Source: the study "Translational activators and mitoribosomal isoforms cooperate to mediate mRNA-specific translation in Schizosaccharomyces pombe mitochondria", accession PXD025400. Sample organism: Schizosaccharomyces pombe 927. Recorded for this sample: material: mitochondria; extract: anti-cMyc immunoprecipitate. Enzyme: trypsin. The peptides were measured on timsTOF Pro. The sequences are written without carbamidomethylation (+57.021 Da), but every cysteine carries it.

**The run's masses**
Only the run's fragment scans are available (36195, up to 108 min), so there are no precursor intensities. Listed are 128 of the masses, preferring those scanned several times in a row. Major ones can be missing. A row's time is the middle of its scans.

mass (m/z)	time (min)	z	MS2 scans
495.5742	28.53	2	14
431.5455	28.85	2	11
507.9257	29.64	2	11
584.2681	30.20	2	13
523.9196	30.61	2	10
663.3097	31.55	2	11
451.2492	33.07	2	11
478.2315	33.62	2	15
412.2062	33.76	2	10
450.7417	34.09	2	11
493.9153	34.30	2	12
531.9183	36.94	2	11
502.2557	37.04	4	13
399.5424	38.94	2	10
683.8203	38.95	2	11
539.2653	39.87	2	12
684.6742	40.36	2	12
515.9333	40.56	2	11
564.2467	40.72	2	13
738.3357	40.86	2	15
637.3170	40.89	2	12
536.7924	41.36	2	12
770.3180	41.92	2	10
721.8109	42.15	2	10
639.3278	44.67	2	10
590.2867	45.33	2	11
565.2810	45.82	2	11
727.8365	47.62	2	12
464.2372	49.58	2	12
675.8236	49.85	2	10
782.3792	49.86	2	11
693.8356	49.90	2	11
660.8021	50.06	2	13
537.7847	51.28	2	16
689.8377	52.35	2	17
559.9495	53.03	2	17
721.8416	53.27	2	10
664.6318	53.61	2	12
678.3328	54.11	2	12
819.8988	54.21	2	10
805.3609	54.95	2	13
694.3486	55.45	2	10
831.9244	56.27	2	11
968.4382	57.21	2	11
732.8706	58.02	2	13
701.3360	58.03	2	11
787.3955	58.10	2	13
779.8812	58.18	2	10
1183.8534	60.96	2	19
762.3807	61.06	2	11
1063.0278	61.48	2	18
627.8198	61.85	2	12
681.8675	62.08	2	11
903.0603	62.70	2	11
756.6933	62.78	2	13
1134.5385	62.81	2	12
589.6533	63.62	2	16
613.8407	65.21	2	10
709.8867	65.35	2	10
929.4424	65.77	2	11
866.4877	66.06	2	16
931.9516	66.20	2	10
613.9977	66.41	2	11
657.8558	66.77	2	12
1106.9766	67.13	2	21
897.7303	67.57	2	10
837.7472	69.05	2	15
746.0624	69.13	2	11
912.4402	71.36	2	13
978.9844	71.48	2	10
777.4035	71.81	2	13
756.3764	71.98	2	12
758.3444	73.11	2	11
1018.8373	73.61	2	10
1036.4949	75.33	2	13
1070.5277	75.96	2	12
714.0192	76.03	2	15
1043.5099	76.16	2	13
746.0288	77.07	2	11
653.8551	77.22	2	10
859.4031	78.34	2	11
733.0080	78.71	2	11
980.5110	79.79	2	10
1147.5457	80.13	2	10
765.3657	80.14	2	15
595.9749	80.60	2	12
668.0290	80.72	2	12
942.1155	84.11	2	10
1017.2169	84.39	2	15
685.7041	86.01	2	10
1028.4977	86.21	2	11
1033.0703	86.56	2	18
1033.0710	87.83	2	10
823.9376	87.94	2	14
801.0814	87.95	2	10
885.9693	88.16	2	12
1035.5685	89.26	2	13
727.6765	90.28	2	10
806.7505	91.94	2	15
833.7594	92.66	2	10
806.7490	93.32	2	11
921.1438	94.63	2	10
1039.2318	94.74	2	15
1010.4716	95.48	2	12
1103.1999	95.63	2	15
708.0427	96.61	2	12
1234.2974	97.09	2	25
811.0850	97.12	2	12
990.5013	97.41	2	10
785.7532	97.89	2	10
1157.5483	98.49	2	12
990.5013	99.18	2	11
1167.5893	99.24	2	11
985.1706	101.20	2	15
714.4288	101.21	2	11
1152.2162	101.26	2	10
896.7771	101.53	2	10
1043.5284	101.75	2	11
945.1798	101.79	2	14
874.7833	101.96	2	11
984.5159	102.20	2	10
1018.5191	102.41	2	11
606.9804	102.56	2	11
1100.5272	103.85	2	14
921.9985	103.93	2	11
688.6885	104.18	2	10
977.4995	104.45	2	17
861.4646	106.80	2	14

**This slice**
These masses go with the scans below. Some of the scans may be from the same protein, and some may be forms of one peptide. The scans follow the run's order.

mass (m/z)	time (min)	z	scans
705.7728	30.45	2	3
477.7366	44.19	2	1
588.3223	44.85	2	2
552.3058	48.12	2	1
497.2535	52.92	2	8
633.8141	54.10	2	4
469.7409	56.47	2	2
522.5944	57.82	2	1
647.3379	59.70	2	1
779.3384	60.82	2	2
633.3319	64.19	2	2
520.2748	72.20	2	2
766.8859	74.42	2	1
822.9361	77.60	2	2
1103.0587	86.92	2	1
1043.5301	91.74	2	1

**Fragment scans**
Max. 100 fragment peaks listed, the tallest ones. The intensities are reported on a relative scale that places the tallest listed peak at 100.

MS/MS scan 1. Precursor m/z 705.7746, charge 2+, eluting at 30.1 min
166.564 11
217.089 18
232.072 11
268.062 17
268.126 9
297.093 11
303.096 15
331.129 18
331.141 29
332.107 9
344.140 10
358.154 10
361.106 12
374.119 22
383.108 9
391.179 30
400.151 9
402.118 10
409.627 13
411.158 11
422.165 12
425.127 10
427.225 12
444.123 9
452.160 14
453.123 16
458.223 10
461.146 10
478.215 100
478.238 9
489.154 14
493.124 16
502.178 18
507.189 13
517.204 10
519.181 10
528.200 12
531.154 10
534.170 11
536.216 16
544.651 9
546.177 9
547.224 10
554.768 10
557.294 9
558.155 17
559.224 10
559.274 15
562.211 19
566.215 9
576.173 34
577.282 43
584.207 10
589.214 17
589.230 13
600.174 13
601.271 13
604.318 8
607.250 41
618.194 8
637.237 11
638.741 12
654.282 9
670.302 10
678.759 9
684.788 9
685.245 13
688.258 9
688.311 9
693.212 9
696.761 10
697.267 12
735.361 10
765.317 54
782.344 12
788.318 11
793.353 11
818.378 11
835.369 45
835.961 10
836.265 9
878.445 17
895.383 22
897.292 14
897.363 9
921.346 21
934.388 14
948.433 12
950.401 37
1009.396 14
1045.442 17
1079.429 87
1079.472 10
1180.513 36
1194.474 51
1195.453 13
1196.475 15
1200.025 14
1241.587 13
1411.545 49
Peptide call: SEDEDEEVSDEK, probability 0.99
Source protein: Sphingosine N-acyltransferase lac1 (lac1, O59735)
Peak assignments:
m/z 391.179: y3
m/z 478.215: y4
m/z 577.282: y5
m/z 835.369: y7
m/z 950.401: y8
m/z 1079.429: y9
m/z 1194.474: y10
m/z 332.107: b3
m/z 461.146: b4
m/z 576.173: b5
m/z 559.274: y5-H2O
m/z 688.311: y6-H2O
m/z 589.230: y10-NH3^2
m/z 696.761: parent-H2O^2
m/z 697.267: parent-NH3^2
m/z 374.119: EDE internal

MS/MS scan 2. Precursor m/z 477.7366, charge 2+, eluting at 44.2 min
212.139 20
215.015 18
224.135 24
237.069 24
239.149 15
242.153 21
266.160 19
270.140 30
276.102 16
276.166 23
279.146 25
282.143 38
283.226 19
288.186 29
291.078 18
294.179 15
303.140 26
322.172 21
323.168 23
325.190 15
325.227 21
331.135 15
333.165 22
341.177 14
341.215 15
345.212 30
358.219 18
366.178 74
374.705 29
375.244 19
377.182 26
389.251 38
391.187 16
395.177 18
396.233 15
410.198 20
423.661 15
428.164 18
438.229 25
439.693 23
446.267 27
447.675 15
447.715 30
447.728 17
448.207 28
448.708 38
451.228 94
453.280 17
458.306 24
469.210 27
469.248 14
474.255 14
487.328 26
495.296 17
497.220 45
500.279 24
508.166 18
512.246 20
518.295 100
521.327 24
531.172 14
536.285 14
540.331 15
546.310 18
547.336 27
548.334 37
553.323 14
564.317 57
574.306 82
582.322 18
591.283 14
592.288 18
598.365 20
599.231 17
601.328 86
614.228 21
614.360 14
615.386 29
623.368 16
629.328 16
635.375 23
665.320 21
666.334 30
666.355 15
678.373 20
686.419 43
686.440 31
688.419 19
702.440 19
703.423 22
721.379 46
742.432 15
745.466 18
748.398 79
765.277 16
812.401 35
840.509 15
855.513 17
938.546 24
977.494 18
Peptide call: AAFM(ox)EITR, probability 0.90
Source protein: Putative lysine N-acyltransferase C17G9.06c (SPBC17G9.06c, Q9UUE3)
Peak assignments:
m/z 276.166: y2
m/z 389.251: y3
m/z 518.295: y4
m/z 665.320: y5
m/z 333.165: y5^2
m/z 812.401: y6
m/z 500.279: y4-H2O
m/z 601.328: y5-CH4SO
m/z 748.398: y6-CH4SO

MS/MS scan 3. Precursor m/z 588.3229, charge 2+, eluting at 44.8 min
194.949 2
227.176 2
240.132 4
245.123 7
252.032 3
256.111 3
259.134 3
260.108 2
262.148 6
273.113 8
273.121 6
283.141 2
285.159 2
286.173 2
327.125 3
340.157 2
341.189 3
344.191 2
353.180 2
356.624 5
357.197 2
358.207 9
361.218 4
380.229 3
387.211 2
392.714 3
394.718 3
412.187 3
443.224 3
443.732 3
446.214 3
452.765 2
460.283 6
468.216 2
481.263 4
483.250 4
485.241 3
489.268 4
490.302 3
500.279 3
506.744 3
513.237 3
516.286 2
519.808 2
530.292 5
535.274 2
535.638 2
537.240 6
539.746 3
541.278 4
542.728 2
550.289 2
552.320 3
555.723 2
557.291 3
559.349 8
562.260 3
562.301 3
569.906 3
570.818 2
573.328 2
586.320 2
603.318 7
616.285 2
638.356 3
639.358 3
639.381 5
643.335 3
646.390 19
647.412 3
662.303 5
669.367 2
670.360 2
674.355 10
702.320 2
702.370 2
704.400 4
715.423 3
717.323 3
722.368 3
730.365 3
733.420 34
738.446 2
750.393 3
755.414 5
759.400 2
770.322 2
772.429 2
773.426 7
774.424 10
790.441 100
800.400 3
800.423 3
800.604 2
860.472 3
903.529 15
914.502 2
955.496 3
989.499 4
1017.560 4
Peptide call: TGNLGSSVVVSR, probability 0.99
Source protein: Large ribosomal subunit protein eL22 (rpl22, Q09668)
Peak assignments:
m/z 262.148: y2
m/z 361.218: y3
m/z 460.283: y4
m/z 559.349: y5
m/z 646.390: y6
m/z 733.420: y7
m/z 790.441: y8
m/z 903.529: y9
m/z 1017.560: y10
m/z 273.121: b3
m/z 443.224: b5
m/z 914.502: b10
m/z 344.191: y3-NH3
m/z 715.423: y7-H2O
m/z 358.207: y7-H2O^2
m/z 772.429: y8-H2O
m/z 773.426: y8-NH3
m/z 387.211: y8-NH3^2
m/z 500.279: y10-H2O^2
m/z 513.237: b6-NH3
m/z 245.123: a3
m/z 286.173: SVV internal
Probably co-isolated: GMTDVASQVNR, charge 2, m/z 589.28; its peaks: y4 516.286, y5 603.318, y6 674.355, y9 989.499

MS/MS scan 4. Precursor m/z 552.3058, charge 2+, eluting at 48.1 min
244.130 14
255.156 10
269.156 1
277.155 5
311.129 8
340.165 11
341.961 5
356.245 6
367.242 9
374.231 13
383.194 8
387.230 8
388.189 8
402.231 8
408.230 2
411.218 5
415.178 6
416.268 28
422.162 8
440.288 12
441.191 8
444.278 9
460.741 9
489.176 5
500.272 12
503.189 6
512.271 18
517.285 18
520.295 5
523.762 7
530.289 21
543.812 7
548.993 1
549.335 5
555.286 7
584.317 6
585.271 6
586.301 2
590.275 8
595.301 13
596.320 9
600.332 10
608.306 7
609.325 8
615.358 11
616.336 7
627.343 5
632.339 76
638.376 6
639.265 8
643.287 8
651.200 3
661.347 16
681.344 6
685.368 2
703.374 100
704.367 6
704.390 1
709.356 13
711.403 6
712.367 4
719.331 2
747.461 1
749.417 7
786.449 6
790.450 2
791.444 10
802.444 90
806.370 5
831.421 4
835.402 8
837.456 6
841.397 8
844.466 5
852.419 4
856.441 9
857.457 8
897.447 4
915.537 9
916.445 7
Peptide call: STLVATDVAAR, probability 0.99
Source protein: ATP-dependent rRNA helicase rrp3 (rrp3, Q9P6N8)
Peak assignments:
m/z 416.268: y4
m/z 632.339: y6
m/z 703.374: y7
m/z 802.444: y8
m/z 915.537: y9
m/z 685.368: y7-H2O
m/z 500.272: y10-NH3^2

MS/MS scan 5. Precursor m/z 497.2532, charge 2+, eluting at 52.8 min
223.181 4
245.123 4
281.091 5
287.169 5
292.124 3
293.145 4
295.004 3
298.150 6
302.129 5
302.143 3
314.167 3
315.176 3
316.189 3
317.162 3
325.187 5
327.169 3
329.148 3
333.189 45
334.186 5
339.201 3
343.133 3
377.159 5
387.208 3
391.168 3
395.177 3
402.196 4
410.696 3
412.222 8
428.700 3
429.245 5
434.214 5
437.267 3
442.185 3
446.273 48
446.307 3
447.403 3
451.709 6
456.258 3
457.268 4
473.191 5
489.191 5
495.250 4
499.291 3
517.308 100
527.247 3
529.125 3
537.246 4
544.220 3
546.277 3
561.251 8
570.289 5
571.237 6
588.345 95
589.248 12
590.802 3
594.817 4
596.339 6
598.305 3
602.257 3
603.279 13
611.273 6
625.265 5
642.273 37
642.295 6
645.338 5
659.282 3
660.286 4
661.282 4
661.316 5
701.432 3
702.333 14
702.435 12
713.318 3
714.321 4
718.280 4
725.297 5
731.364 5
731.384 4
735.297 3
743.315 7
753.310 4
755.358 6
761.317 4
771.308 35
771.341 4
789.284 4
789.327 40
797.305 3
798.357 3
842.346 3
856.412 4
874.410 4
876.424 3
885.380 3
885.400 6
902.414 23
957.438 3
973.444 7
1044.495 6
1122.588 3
Peptide call: no peptide assigned

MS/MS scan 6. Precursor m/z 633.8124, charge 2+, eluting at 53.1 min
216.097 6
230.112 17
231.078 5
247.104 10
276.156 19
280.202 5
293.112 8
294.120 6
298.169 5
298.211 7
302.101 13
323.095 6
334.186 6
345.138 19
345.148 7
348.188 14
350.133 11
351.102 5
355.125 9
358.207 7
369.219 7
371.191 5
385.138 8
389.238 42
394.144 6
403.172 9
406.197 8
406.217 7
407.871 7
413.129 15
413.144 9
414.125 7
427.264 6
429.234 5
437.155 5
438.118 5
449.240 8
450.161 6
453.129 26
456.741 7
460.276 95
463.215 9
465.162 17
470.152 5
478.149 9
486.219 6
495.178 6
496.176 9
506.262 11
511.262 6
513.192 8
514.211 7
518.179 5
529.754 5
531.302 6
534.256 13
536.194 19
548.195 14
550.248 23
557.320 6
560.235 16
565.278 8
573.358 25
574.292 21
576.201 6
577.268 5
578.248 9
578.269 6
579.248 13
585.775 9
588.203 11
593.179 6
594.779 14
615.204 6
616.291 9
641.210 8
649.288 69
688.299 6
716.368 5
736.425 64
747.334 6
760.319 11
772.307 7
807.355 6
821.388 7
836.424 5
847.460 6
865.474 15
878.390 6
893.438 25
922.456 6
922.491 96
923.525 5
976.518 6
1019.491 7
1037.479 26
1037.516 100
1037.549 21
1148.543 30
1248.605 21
Peptide call: not identified

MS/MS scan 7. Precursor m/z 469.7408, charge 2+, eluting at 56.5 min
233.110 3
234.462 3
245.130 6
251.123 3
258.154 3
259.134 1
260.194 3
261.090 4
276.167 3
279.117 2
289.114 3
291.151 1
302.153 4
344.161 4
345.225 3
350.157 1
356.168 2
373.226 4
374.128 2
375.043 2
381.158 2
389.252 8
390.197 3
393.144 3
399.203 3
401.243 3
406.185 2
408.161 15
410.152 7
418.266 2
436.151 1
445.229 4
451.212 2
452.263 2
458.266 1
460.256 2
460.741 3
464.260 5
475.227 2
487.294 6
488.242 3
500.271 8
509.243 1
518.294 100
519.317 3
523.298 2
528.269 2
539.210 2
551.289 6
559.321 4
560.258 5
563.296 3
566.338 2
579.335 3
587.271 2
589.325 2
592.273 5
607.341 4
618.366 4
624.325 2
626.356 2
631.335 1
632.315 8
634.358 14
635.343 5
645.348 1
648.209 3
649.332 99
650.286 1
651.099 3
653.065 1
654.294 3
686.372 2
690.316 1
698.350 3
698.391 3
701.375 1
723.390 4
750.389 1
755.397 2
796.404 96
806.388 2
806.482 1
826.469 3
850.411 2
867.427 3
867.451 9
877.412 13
Against scan 2, this peptide measures about 15.99 Da lighter. Shared peaks include scan 2's y2, y3 and y4. Shifted by that mass: that scan's y5 to 649.332, y6 to 796.404.
Peptide call: AAFMEITR, probability 0.99
Source protein: Putative lysine N-acyltransferase C17G9.06c (SPBC17G9.06c, Q9UUE3)
Peak assignments:
m/z 276.167: y2
m/z 389.252: y3
m/z 518.294: y4
m/z 649.332: y5
m/z 796.404: y6
m/z 258.154: y2-H2O
m/z 390.197: y6-NH3^2
m/z 850.411: y7-NH3
m/z 460.741: parent-H2O^2
m/z 251.123: FM-CO internal
m/z 261.090: ME internal
m/z 279.117: FM internal
m/z 408.161: FME internal

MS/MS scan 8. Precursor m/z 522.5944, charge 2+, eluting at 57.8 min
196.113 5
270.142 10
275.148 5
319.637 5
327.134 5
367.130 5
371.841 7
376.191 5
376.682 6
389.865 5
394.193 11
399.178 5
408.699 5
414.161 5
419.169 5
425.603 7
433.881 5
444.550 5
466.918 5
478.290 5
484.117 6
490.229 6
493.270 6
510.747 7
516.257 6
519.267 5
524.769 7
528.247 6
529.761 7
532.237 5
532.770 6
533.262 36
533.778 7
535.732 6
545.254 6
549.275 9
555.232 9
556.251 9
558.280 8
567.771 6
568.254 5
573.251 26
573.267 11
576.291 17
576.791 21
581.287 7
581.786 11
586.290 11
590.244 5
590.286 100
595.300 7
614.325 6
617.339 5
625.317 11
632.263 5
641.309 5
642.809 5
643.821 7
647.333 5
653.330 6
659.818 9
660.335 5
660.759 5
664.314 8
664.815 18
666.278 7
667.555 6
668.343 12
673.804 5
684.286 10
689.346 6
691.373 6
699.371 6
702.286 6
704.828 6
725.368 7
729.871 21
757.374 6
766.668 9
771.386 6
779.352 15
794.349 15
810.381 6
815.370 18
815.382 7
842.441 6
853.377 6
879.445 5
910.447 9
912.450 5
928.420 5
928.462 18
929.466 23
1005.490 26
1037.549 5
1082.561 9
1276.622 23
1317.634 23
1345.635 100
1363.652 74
Peptide call: unassigned

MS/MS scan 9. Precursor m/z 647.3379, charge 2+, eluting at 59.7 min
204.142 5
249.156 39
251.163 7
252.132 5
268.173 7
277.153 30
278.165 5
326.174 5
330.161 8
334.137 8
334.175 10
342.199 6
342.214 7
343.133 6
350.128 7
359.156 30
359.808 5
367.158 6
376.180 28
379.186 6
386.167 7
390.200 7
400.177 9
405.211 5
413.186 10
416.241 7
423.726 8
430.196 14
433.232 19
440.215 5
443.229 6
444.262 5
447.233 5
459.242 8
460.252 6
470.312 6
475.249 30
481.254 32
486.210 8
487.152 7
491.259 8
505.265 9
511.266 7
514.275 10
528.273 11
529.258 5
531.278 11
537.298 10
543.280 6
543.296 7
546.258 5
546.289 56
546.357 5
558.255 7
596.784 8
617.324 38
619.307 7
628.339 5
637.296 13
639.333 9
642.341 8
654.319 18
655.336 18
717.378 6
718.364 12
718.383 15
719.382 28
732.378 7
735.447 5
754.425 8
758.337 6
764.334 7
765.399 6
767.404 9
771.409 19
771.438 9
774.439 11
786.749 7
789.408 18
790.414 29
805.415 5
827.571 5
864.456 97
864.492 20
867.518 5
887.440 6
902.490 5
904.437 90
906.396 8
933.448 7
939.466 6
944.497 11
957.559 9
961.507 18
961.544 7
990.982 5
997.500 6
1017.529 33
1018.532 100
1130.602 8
Peptide call: YIIDATAAVNDK, probability 0.99
Source protein: Large ribosomal subunit protein eL22 (rpl22, Q09668)
Peak assignments:
m/z 376.180: y3
m/z 475.249: y4
m/z 546.289: y5
m/z 617.324: y6
m/z 718.364: y7
m/z 789.408: y8
m/z 904.437: y9
m/z 1017.529: y10
m/z 1130.602: y11
m/z 277.153: b2
m/z 505.265: b4
m/z 359.156: y3-NH3
m/z 528.273: y5-H2O
m/z 529.258: y5-NH3
m/z 771.409: y8-H2O
m/z 249.156: a2
m/z 342.199: IID internal
Probably co-isolated: YLGPPIYTSQR, charge 2, m/z 647.84; its peaks: b3 334.175, y4 491.259, y5 654.319, y6 767.404, y7 864.456, y8 961.507, y9 1018.532

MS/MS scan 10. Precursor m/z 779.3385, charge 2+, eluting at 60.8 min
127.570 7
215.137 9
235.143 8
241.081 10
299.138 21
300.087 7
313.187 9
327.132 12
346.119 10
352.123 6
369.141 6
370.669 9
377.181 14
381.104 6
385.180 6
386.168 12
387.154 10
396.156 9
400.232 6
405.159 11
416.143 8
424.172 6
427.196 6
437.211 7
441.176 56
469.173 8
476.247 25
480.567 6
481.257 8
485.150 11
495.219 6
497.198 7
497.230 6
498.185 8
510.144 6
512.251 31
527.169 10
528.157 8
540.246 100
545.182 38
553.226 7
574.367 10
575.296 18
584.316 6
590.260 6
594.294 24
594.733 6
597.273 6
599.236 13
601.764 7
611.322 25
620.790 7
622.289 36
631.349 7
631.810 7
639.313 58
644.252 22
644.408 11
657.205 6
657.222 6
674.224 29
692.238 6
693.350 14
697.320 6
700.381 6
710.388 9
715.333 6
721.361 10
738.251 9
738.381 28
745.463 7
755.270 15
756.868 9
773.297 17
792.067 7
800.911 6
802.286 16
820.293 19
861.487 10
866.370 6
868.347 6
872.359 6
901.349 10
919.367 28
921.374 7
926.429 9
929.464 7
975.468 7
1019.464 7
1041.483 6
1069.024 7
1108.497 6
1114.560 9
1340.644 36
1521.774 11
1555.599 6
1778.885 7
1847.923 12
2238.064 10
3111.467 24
Peptide call: YYNVVVGNDEEEQ, probability 0.99
Source protein: Large ribosomal subunit protein eL22 (rpl22, Q09668)
Peak assignments:
m/z 405.159: y3
m/z 820.293: y7
m/z 919.367: y8
m/z 327.132: b2
m/z 441.176: b3
m/z 540.246: b4
m/z 639.313: b5
m/z 738.381: b6
m/z 387.154: y3-H2O
m/z 802.286: y7-H2O
m/z 901.349: y8-H2O
m/z 622.289: b5-NH3
m/z 721.361: b6-NH3
m/z 299.138: a2
m/z 512.251: a4
m/z 611.322: a5
m/z 710.388: a6
m/z 313.187: NVV internal
m/z 377.181: YNV internal
m/z 386.168: VGND internal
m/z 416.143: GNDE internal
m/z 476.247: YNVV internal

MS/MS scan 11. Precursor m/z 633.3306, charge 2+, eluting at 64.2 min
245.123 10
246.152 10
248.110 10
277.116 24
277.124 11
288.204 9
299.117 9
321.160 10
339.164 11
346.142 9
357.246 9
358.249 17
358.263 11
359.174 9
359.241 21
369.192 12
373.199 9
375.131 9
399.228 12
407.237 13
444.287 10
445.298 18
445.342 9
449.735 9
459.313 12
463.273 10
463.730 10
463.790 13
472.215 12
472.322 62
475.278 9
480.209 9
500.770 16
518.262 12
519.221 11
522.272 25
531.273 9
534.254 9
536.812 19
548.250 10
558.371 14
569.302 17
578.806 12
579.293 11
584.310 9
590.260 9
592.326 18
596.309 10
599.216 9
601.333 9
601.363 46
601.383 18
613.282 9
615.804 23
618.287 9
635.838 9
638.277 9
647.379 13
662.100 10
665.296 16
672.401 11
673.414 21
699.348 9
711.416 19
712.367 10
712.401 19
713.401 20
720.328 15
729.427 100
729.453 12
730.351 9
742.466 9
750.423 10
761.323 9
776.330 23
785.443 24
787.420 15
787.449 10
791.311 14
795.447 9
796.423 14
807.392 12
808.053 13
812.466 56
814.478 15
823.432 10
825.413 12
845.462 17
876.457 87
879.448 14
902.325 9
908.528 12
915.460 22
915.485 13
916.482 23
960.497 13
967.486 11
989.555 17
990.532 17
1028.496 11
Peptide call: EFIM(ox)QEIIAR, probability 0.99
Source protein: Sphingosine N-acyltransferase lac1 (lac1, O59735)
Peak assignments:
m/z 246.152: y2
m/z 359.241: y3
m/z 472.322: y4
m/z 601.363: y5
m/z 729.427: y6
m/z 876.457: y7
m/z 989.555: y8
m/z 277.116: b2
m/z 665.296: b5
m/z 711.416: y6-H2O
m/z 712.401: y6-NH3
m/z 519.221: b4-H2O
m/z 776.330: b6-H2O
m/z 601.333: parent-CH4SO^2

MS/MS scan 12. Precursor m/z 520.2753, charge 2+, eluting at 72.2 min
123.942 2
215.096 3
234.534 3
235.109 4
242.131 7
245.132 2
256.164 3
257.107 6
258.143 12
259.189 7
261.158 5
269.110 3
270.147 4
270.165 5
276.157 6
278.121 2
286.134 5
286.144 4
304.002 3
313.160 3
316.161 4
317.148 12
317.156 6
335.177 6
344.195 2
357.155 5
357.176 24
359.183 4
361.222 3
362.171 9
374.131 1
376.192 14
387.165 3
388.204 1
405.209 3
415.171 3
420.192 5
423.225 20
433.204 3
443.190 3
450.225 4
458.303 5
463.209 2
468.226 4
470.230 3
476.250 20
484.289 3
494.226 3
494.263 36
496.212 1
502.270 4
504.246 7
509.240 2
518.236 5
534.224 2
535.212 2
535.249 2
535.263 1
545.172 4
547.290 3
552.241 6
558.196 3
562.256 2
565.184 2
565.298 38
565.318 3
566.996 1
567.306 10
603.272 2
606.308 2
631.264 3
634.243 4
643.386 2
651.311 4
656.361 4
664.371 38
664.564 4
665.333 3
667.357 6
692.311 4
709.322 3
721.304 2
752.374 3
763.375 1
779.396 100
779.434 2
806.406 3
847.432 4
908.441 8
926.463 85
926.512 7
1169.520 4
Peptide call: IFDVAAFEK, probability 0.99
Source protein: Large ribosomal subunit protein eL22 (rpl22, Q09668)
Peak assignments:
m/z 276.157: y2
m/z 423.225: y3
m/z 494.263: y4
m/z 565.298: y5
m/z 664.371: y6
m/z 779.396: y7
m/z 926.463: y8
m/z 261.158: b2
m/z 376.192: b3
m/z 258.143: y2-H2O
m/z 405.209: y3-H2O
m/z 476.250: y4-H2O
m/z 547.290: y5-H2O
m/z 908.441: y8-H2O
m/z 357.176: DVAA internal
m/z 362.171: FDV internal

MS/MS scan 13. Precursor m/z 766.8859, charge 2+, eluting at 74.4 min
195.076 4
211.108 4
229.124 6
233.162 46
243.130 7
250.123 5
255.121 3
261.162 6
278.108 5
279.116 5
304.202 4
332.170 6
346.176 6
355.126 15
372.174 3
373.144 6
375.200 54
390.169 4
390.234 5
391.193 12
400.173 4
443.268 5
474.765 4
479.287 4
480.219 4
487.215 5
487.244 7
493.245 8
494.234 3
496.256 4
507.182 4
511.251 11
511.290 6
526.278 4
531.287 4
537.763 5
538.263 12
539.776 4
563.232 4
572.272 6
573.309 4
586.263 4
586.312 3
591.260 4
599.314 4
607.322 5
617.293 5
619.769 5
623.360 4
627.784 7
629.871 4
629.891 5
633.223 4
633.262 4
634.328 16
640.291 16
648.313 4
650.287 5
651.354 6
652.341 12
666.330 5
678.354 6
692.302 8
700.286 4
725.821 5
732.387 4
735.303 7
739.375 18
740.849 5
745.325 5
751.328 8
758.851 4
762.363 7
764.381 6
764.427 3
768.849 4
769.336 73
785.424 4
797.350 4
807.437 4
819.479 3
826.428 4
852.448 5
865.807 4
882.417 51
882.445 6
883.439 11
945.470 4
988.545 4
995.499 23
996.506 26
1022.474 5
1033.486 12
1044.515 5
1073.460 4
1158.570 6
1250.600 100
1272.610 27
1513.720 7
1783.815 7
Peptide call: FINYLIEENYSK, probability 0.99
Source protein: Putative lysine N-acyltransferase C17G9.06c (SPBC17G9.06c, Q9UUE3)
Peak assignments:
m/z 511.251: y4
m/z 640.291: y5
m/z 769.336: y6
m/z 882.417: y7
m/z 995.499: y8
m/z 1158.570: y9
m/z 1272.610: y10
m/z 261.162: b2
m/z 375.200: b3
m/z 538.263: b4
m/z 651.354: b5
m/z 764.427: b6
m/z 493.245: y4-H2O
m/z 494.234: y4-NH3
m/z 751.328: y6-H2O
m/z 634.328: b5-NH3
m/z 233.162: a2
m/z 372.174: IEE internal
m/z 996.506: y8+i

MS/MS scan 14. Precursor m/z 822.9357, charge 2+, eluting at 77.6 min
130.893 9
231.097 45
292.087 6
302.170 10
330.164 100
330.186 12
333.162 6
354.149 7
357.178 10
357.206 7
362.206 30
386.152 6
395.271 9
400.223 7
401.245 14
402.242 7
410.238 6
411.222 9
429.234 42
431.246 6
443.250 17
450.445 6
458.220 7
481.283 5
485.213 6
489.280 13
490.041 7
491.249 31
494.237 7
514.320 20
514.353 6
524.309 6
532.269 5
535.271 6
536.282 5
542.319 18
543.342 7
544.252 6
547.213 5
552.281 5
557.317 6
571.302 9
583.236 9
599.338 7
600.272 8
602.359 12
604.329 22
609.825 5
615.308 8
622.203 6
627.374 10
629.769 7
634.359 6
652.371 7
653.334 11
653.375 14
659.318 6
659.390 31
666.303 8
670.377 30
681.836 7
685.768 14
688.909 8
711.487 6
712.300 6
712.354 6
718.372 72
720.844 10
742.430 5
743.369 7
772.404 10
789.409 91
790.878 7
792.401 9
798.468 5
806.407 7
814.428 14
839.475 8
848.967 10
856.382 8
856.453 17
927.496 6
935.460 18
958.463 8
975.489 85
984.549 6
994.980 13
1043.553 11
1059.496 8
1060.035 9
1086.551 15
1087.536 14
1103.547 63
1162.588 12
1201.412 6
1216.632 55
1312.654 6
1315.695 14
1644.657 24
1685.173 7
Peptide call: TEVVLQWANIESQK, probability 0.99
Source protein: Putative lysine N-acyltransferase C17G9.06c (SPBC17G9.06c, Q9UUE3)
Peak assignments:
m/z 362.206: y3
m/z 491.249: y4
m/z 604.329: y5
m/z 718.372: y6
m/z 789.409: y7
m/z 975.489: y8
m/z 1103.547: y9
m/z 552.281: y9^2
m/z 1216.632: y10
m/z 1315.695: y11
m/z 772.404: y13^2
m/z 231.097: b2
m/z 330.164: b3
m/z 429.234: b4
m/z 542.319: b5
m/z 670.377: b6
m/z 856.453: b7
m/z 927.496: b8
m/z 958.463: y8-NH3
m/z 411.222: b4-H2O
m/z 524.309: b5-H2O
m/z 652.371: b6-H2O
m/z 302.170: a3
m/z 514.320: a5
m/z 814.428: parent-NH3^2
m/z 357.178: NIE internal

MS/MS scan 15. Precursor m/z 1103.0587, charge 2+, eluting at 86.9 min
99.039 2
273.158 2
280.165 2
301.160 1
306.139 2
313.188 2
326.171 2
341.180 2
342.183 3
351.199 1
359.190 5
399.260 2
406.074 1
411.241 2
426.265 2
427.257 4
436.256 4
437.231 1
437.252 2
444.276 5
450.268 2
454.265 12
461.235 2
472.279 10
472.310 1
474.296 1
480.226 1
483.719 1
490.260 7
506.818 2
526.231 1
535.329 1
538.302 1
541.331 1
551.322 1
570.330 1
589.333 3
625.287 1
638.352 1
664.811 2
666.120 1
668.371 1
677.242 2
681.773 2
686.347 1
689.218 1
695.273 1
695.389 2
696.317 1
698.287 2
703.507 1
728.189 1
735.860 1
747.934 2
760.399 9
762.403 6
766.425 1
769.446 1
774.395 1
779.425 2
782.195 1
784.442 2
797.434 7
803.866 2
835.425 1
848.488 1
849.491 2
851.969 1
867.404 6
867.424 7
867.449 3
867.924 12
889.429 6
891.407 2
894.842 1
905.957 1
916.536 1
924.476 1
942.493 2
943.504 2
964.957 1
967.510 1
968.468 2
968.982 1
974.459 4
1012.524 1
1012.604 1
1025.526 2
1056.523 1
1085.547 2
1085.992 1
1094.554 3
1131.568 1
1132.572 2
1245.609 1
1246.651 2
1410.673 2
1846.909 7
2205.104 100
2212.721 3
Peptide call: GTLSLPVEYNELEGNVSIDR, probability 0.90
Source protein: Putative lysine N-acyltransferase C17G9.06c (SPBC17G9.06c, Q9UUE3)
Peak assignments:
m/z 490.260: y4
m/z 589.333: y5
m/z 760.399: y7
m/z 889.429: y8
m/z 1131.568: y10
m/z 1245.609: y11
m/z 867.424: y15^2
m/z 1846.909: y16
m/z 359.190: b4
m/z 472.279: b5
m/z 797.434: b8
m/z 686.347: y6-NH3
m/z 696.317: y12-NH3^2
m/z 341.180: b4-H2O
m/z 454.265: b5-H2O
m/z 551.322: b6-H2O
m/z 779.425: b8-H2O
m/z 942.493: b9-H2O
m/z 1056.523: b10-H2O
m/z 769.446: a8
m/z 1094.554: parent-NH3^2
m/z 2205.104: parent
m/z 326.171: PVE internal
m/z 867.924: y15^2+i
m/z 943.504: b9-H2O+i
m/z 1132.572: y10+i

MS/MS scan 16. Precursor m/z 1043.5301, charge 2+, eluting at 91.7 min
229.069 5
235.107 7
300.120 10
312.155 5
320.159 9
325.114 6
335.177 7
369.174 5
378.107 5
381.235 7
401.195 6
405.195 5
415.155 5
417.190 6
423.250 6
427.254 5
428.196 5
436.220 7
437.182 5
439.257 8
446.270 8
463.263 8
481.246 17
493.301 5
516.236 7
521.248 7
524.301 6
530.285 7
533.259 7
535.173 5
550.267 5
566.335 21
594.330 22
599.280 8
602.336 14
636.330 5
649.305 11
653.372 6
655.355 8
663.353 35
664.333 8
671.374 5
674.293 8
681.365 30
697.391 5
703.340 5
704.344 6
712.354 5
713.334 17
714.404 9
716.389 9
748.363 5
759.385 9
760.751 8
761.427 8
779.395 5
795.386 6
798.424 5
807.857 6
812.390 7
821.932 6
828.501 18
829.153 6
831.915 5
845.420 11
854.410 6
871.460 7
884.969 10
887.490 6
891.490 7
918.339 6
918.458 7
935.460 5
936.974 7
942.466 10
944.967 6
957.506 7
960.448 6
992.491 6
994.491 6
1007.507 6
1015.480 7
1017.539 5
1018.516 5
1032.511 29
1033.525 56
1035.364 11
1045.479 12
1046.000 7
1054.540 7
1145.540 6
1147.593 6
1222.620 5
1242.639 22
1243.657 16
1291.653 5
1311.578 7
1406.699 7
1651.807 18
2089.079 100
Peptide call: YGIFLSYPIPGTNPAQYGK, probability 0.90
Source protein: Sphingosine N-acyltransferase lac1 (lac1, O59735)
Peak assignments:
m/z 663.353: y6
m/z 935.460: y9
m/z 1032.511: y10
m/z 1242.639: y12
m/z 481.246: b4
m/z 594.330: b5
m/z 681.365: b6
m/z 1054.540: b9
m/z 1015.480: y10-NH3
m/z 1291.653: b12-H2O
m/z 1406.699: b13-NH3
m/z 566.335: a5
m/z 653.372: a6

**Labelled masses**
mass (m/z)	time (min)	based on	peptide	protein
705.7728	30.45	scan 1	SEDEDEEVSDEK	lac1
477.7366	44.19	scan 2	AAFM(ox)EITR	SPBC17G9.06c
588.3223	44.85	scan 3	TGNLGSSVVVSR	rpl22
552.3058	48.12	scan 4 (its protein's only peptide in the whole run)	STLVATDVAAR	rrp3 (rests on one peptide)
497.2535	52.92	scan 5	unknown	-
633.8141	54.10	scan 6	unknown	-
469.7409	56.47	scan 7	AAFMEITR	SPBC17G9.06c
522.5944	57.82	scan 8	unknown	-
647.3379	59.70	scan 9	YIIDATAAVNDK	rpl22
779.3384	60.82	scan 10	YYNVVVGNDEEEQ	rpl22
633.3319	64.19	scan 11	EFIM(ox)QEIIAR	lac1
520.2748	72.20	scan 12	IFDVAAFEK	rpl22
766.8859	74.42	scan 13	FINYLIEENYSK	SPBC17G9.06c
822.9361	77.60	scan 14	TEVVLQWANIESQK	SPBC17G9.06c
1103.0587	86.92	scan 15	GTLSLPVEYNELEGNVSIDR	SPBC17G9.06c
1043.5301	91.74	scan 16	YGIFLSYPIPGTNPAQYGK	lac1

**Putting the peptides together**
- Scans 1, 11 and 16: 3 peptides of Sphingosine N-acyltransferase lac1 (lac1, O59735). These scans cover residues 83-101, 121-130 and 366-377 of its 384 residues.
- Scans 2, 7, 13, 14 and 15: 4 peptides of Putative lysine N-acyltransferase C17G9.06c (SPBC17G9.06c, Q9UUE3). These scans cover residues 74-107, 294-305 and 316-323 of its 334 residues.
- Scans 3, 9, 10 and 12: 4 peptides of Large ribosomal subunit protein eL22 (rpl22, Q09668). These scans cover residues 12-32, 44-55 and 105-117 of its 117 residues.